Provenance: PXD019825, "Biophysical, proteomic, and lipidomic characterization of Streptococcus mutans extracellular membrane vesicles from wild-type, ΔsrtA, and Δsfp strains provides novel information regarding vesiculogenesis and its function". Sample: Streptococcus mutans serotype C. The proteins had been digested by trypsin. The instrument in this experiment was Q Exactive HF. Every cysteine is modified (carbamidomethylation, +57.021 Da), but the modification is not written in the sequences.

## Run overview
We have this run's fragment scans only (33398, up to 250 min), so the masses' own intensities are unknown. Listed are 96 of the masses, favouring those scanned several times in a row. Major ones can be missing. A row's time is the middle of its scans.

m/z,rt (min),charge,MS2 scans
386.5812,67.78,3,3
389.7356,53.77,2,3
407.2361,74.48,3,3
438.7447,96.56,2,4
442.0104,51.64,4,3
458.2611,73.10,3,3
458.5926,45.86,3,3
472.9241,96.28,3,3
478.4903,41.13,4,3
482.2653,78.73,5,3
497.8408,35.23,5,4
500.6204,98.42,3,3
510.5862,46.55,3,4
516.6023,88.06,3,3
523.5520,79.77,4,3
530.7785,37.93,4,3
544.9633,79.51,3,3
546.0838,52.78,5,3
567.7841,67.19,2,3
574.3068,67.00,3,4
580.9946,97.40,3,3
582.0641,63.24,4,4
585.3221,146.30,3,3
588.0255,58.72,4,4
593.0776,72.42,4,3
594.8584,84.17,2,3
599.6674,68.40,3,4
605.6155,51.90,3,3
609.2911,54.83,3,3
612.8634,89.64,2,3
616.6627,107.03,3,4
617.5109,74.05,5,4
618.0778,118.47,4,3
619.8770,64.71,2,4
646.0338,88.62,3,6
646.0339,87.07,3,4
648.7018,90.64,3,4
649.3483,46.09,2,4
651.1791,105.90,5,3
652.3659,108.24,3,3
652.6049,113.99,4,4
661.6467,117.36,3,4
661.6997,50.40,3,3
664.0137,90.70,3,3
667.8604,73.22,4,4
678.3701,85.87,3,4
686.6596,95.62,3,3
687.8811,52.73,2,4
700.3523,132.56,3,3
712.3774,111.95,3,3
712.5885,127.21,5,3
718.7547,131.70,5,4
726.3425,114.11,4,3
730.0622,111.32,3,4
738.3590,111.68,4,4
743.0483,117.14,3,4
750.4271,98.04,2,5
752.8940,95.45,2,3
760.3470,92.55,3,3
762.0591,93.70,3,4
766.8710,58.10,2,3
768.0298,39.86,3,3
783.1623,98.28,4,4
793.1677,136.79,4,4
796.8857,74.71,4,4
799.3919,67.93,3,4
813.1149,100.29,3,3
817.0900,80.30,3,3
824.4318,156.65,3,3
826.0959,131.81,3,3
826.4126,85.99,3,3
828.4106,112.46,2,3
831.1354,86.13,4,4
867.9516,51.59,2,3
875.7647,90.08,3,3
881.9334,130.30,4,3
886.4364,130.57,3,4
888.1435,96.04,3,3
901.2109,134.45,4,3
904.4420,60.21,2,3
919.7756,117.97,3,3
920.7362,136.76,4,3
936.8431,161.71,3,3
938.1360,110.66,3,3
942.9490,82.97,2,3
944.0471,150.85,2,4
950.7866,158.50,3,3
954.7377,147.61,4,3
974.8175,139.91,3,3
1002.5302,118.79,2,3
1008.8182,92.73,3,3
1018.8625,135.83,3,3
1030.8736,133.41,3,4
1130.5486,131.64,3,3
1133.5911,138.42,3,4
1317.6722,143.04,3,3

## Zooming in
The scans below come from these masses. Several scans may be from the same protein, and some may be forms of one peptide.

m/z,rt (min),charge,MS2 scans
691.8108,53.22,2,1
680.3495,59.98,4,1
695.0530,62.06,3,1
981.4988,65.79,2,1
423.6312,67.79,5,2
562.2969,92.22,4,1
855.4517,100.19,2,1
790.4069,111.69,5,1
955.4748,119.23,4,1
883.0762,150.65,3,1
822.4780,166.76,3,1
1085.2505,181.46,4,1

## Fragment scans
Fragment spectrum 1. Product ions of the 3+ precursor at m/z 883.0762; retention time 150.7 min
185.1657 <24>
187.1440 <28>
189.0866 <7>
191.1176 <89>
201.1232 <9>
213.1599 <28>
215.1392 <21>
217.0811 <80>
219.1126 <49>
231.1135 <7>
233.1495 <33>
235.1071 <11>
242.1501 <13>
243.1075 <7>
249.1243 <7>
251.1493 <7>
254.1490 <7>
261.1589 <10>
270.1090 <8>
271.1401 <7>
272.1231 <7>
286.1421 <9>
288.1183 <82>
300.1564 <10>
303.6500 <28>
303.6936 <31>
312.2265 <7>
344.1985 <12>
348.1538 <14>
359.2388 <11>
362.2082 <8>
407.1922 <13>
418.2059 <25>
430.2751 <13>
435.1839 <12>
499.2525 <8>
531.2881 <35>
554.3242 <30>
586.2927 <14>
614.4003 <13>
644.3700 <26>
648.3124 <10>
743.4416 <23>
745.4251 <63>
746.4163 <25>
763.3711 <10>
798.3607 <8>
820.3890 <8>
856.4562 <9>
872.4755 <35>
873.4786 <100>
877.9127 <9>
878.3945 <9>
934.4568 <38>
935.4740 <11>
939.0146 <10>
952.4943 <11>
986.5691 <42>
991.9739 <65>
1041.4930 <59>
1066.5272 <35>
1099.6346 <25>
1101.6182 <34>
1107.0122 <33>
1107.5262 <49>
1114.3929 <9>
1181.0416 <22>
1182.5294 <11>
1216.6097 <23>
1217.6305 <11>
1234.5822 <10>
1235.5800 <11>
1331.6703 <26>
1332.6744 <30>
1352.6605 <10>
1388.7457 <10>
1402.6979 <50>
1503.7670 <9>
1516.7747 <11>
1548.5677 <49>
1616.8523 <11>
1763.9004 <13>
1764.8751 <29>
Best hit: TDAFMVDINDDSSDIIQTILNER + a sodium ion in place of a proton (+21.982 Da) (site open) (fairly confident, 90%)
Protein: Putative hemolysin (hlyX, O68574)
Ion assignments: 187.14 = internal TI-CO | 189.09 = a2 | 191.12 = internal AF-CO | 215.14 = internal TI | 217.08 = b2 | 219.11 = internal AF | 231.11 = internal MV | 242.15 = internal IQ | 270.11 = b3-H2O | 288.12 = b3 | 407.19 = a4 | 418.21 = y3 | 435.18 = b4 | 531.29 = y4 | 644.37 = y5 | 745.43 = y6 | 763.37 = y13++ | 856.46 = y7-NH3 | 873.48 = y7 | 877.91 = y15++ | 934.46 = y16++ | 986.57 = y8 | 991.97 = y17++ | 1041.49 = y18++ | 1099.63 = y9 | 1107.01 = y19++ | 1388.75 = y12 | 1548.57 = b14

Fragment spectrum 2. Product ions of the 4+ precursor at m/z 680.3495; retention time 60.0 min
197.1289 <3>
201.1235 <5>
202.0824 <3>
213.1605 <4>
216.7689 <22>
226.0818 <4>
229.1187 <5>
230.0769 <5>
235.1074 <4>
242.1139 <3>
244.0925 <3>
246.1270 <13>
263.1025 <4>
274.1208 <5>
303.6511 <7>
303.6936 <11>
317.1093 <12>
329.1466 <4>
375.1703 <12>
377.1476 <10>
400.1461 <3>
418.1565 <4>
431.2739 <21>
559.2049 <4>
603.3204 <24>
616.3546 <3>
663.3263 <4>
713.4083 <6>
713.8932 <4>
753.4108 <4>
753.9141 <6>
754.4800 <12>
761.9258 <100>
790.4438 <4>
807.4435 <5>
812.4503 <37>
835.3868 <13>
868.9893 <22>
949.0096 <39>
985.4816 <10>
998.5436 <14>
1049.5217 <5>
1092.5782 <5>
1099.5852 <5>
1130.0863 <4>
Best hit: SATSNDFVCLTPGIRPAGSAIGDQKR (fairly confident, 90%)
Protein: Orotidine 5'-phosphate decarboxylase (pyrF, Q8DTV1)
Ion assignments: 202.08 = internal SN | 230.08 = internal ND | 235.11 = internal DF-CO | 242.11 = b3-H2O | 244.09 = internal DQ | 246.13 = internal CL-CO | 263.10 = internal DF | 274.12 = internal CL | 317.11 = internal SND | 329.15 = b4-H2O | 375.17 = internal CLT | 377.15 = internal NDF | 418.16 = internal TSND | 431.27 = y3 | 559.20 = b6-NH3 | 603.32 = y5 | 713.41 = y14++ | 753.41 = y15-NH3++ | 753.91 = y15-NH3++ isotope | 761.93 = y15++ | 812.45 = y16++ | 868.99 = y17++ | 949.01 = y18++ | 998.54 = y19++ | 1049.52 = b21-H2O++ | 1099.59 = y11

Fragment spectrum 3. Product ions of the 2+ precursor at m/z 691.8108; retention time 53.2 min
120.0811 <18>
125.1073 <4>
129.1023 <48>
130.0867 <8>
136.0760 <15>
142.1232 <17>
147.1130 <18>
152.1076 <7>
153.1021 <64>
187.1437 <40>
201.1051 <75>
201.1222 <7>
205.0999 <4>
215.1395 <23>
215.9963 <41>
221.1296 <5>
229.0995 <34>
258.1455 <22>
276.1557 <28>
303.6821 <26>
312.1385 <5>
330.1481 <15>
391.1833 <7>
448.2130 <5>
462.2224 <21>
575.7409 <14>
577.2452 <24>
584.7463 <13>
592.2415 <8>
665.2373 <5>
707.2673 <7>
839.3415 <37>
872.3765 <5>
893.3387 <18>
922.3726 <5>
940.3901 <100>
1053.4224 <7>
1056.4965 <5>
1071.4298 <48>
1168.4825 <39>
Best hit: LTPMTFDDADEK (confident, 99%)
Protein: Putative hemolysin (hlyX, O68574)
Ion assignments: 120.08 = imm(F) | 129.10 = y1-H2O | 130.09 = y1-NH3 | 147.11 = y1 | 187.14 = a2 | 201.11 = internal PM-CO | 215.14 = b2 | 229.10 = internal PM | 258.15 = y2-H2O | 276.16 = y2 | 312.14 = internal TPM-H2O | 330.15 = internal TPM | 391.18 = y3 | 462.22 = y4 | 575.74 = y10-H2O++ | 577.25 = y5 | 584.75 = y10++ | 592.24 = internal PMTFD | 707.27 = internal PMTFDD | 839.34 = y7 | 922.37 = y8-H2O | 940.39 = y8 | 1053.42 = y9-H2O | 1071.43 = y9 | 1168.48 = y10

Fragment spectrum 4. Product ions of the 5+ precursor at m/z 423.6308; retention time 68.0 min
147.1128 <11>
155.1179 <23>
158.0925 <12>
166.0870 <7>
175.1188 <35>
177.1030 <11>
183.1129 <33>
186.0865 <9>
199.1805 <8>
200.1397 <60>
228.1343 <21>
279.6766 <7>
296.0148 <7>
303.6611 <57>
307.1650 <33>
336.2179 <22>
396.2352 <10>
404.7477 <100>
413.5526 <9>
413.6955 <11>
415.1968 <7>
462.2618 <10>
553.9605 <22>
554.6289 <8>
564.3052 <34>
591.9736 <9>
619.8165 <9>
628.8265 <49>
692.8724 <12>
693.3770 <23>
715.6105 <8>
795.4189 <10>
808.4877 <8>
Best hit: NLLNAGFKEGFDHINLRR (confident, 99%)
Protein: Putative hemolysin (hlyX, O68574)
Ion assignments: 158.09 = y1-NH3 | 175.12 = y1 | 186.09 = internal NA | 200.14 = a2 | 228.13 = b2 | 279.68 = y4++ | 336.22 = y5++ | 396.24 = y6-NH3++ | 404.75 = y6++ | 462.26 = y7++ | 553.96 = y14+++ | 564.31 = y9++ | 591.97 = y15+++ | 619.82 = y10-H2O++ | 628.83 = y10++ | 692.87 = y11++ | 808.49 = y6

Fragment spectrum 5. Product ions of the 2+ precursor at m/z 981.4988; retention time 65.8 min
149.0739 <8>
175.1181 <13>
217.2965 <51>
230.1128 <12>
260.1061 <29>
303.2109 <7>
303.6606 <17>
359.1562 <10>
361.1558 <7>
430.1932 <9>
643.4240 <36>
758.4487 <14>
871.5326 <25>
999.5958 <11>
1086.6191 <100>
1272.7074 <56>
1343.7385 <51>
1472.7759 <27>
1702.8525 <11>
Best hit: unidentified
Several fragments fit a peptide of similar m/z: MQTQEAWSQIDVQLKR (2+), giving 175.12 = y1 | 260.11 = b2 | 361.16 = b3 | 643.42 = y5 | 758.45 = y6 | 871.53 = y7 | 999.60 = y8 | 1086.62 = y9 | 1272.71 = y10 | 1343.74 = y11 | 1472.78 = y12

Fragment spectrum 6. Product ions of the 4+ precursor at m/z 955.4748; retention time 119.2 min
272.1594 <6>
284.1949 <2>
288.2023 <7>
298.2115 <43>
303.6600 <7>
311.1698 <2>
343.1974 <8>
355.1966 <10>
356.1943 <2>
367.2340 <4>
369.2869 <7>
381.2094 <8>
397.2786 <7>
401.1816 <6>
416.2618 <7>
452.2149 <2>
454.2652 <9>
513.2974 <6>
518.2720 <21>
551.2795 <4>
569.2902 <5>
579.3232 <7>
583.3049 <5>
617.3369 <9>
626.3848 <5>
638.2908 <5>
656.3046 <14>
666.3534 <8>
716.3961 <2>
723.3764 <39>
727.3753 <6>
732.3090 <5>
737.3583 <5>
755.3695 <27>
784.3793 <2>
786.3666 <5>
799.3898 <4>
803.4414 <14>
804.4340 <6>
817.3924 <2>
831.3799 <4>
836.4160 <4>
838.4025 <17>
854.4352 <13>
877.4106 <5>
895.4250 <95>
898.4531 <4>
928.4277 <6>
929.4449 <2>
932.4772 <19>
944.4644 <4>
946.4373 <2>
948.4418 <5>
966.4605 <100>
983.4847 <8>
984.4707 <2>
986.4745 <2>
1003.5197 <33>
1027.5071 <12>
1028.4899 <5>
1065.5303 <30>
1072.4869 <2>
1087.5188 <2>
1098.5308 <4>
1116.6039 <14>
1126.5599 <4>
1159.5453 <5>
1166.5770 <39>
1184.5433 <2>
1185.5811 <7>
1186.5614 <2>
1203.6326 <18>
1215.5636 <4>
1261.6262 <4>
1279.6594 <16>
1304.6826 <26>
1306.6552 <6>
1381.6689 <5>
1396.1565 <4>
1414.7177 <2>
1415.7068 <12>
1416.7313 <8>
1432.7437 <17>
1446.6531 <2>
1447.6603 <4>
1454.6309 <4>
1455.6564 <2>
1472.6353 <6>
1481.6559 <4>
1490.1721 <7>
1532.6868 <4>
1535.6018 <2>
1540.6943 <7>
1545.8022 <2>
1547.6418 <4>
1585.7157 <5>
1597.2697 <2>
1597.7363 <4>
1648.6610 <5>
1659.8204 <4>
Best hit: LIAVTQLTSTSEEQMHDFQNIQTSLAESVVHYAK (confident, 99%)
Protein: Orotidine 5'-phosphate decarboxylase (pyrF, Q8DTV1)
Ion assignments: 272.16 = internal AVT | 284.19 = internal IAV | 298.21 = b3 | 343.20 = internal TQL | 356.19 = internal QNI | 369.29 = a4 | 381.21 = y3 | 397.28 = b4 | 518.27 = y4 | 617.34 = y5 | 626.38 = b6 | 716.40 = y6 | 803.44 = y7 | 932.48 = y8 | 986.47 = y9-NH3 | 1003.52 = y9 | 1116.60 = y10 | 1159.55 = y20++ | 1185.58 = b21-NH3++ | 1203.63 = y11 | 1304.68 = y12 | 1396.16 = y24++ | 1414.72 = y13-H2O | 1415.71 = y13-NH3 | 1432.74 = y13 | 1446.65 = y25++ | 1481.66 = y26-NH3++ | 1490.17 = y26++ | 1540.69 = y27++ | 1545.80 = y14 | 1597.27 = y28++

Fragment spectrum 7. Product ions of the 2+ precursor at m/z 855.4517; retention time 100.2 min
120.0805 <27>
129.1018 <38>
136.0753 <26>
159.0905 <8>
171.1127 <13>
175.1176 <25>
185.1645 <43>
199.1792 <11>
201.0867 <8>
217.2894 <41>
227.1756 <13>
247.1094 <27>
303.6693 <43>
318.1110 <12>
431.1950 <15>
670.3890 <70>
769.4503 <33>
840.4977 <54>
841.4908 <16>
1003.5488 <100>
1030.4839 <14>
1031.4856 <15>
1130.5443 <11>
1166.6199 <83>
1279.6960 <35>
Best hit: IGMELYYAVGPEIVR (confident, 99%)
Protein: Orotidine 5'-phosphate decarboxylase (pyrF, Q8DTV1)
Ion assignments: 136.08 = imm(Y) | 171.11 = b2 | 175.12 = y1 | 318.11 = internal GME | 431.20 = b4 | 670.39 = y6 | 769.45 = y7 | 840.50 = y8 | 1003.55 = y9 | 1166.62 = y10 | 1279.70 = y11

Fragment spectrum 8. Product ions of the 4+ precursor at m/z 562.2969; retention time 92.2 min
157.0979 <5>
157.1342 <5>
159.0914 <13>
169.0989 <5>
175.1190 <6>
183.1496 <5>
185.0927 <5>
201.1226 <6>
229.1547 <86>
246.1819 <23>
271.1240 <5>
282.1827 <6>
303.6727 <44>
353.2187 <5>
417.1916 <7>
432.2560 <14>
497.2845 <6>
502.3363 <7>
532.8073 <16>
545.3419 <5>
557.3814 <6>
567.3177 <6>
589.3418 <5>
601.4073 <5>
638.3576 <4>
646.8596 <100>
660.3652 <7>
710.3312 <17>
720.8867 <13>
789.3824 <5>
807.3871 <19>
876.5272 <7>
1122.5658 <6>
Best hit: MREPRPLIALDFPSFDDVK (fairly confident, 90%)
Protein: Orotidine 5'-phosphate decarboxylase (pyrF, Q8DTV1)
Ion assignments: 157.10 = internal PS-CO | 185.09 = internal PS | 229.15 = y2-NH3 | 246.18 = y2 | 271.12 = b2-NH3 | 417.19 = b3 | 497.28 = b8++ | 532.81 = b9++ | 589.34 = b10++ | 638.36 = b11-NH3++ | 646.86 = b11++ | 710.33 = y6 | 789.38 = y7-H2O | 807.39 = y7

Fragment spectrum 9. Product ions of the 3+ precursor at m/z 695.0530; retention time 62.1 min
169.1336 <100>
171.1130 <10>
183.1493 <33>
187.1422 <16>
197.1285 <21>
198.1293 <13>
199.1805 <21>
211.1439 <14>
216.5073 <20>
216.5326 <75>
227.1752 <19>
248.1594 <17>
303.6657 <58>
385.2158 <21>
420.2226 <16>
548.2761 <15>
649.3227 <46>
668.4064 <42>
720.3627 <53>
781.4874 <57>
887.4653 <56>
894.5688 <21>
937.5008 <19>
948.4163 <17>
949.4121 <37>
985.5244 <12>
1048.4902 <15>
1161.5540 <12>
Best hit: IPVYDDDKDKIIGIIHTK (fairly confident, 90%)
Protein: Putative hemolysin (hlyX, O68574)
Ion assignments: 183.15 = a2 | 211.14 = b2 | 248.16 = y2 | 385.22 = y3 | 668.41 = y6 | 781.49 = y7 | 887.47 = y15++ | 894.57 = y8 | 985.52 = y17++

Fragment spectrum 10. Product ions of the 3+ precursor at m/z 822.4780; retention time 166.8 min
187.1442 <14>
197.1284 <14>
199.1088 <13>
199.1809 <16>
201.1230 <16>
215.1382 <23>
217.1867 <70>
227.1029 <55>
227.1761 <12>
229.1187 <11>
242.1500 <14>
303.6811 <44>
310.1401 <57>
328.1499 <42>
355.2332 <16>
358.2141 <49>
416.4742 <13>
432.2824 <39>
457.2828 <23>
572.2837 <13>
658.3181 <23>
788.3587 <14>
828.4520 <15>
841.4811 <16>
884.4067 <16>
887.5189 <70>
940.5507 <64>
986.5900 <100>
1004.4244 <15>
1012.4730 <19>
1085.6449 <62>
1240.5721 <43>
Best hit: ILQEPLFVPETIVVNDLLTALK (fairly confident, 90%)
Protein: Putative hemolysin (hlyX, O68574)
Ion assignments: 199.18 = a2 | 227.18 = b2 | 310.14 = internal PET-H2O | 328.15 = internal PET | 355.23 = b3 | 358.21 = internal PLF | 432.28 = y4 | 457.28 = internal PLFV | 841.48 = b7 | 887.52 = y8 | 940.55 = b8 | 986.59 = y9 | 1085.64 = y10

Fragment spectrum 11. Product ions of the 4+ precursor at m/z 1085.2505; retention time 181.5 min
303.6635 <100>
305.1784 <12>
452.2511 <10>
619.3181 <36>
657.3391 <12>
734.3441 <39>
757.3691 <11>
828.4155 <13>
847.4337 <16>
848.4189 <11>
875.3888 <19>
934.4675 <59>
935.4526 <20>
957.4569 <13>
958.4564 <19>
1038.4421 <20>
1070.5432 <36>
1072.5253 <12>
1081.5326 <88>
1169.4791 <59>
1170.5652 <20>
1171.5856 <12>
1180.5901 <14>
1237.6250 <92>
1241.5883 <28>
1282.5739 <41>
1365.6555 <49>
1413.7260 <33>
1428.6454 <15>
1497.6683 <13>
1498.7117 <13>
Best hit: MTRDEIEYMLTNSEETLDADEIEMLQGVFSLDELMAR (fairly confident, 90%)
Protein: Putative hemolysin (hlyX, O68574)
Ion assignments: 619.32 = y5 | 734.34 = y6 | 847.43 = y7 | 875.39 = b7 | 934.47 = y8 | 1038.44 = b8 | 1081.53 = y9 | 1169.48 = b9 | 1180.59 = y10 | 1237.63 = y11 | 1282.57 = b10 | 1497.67 = b12
Probably mixed in: VSAERDPEQIDWAADGVEIVLEATGFFASK (3+), giving 305.18 = y3 | 452.25 = y4 | 828.42 = y8 | 957.46 = y9 | 1070.54 = y10

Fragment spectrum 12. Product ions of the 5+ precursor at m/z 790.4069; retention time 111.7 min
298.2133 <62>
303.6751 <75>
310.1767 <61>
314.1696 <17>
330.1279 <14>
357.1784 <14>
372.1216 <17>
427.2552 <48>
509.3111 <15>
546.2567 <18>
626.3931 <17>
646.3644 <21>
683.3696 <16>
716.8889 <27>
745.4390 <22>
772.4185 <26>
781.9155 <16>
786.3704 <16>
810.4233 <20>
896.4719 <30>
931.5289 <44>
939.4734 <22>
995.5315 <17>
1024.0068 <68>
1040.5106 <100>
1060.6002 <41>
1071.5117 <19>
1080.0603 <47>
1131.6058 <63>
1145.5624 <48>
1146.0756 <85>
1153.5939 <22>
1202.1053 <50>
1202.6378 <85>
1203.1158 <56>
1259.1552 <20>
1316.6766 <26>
Best hit: LIAVTQLTSTSEEQMHDFQNIQTSLAESVVHYAKK with an M+1 precursor (tentative, 55%)
Protein: Orotidine 5'-phosphate decarboxylase (pyrF, Q8DTV1), if the peptide is right
Ion assignments: 298.21 = b3 | 314.17 = internal LAE | 509.31 = y4 | 626.39 = b6 | 646.36 = y5 | 716.89 = y13++ | 745.44 = y6 | 772.42 = y14-NH3++ | 931.53 = y8 | 1071.51 = b19-H2O++ | 1131.61 = y10

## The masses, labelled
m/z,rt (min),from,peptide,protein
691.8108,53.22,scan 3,LTPMTFDDADEK,hlyX
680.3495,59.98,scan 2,SATSNDFVCLTPGIRPAGSAIGDQKR,pyrF
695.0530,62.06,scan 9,IPVYDDDKDKIIGIIHTK,hlyX
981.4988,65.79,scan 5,not assigned,-
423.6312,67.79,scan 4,NLLNAGFKEGFDHINLRR,hlyX
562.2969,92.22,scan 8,MREPRPLIALDFPSFDDVK,pyrF
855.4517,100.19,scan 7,IGMELYYAVGPEIVR,pyrF
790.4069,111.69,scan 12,LIAVTQLTSTSEEQMHDFQNIQTSLAESVVHYAKK with an M+1 precursor (uncertain),"pyrF, if the peptide is right"
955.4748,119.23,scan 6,LIAVTQLTSTSEEQMHDFQNIQTSLAESVVHYAK,pyrF
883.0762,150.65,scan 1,TDAFMVDINDDSSDIIQTILNER with a sodium ion in place of a proton (+21.982 Da); the site is not settled,hlyX
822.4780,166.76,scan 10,ILQEPLFVPETIVVNDLLTALK,hlyX
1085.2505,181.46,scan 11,MTRDEIEYMLTNSEETLDADEIEMLQGVFSLDELMAR,hlyX

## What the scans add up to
- Scans 1, 3, 4, 9, 10 and 11: 6 peptides of Putative hemolysin (hlyX, O68574). These scans cover residues 169-217, 224-246 and 250-307 of its 445 residues.
- Scans 2, 6, 7 and 8: 4 peptides of Orotidine 5'-phosphate decarboxylase (pyrF, Q8DTV1). These scans cover residues 1-19, 35-49, 110-143 and 165-190 of its 230 residues. Scan 12 may belong here too.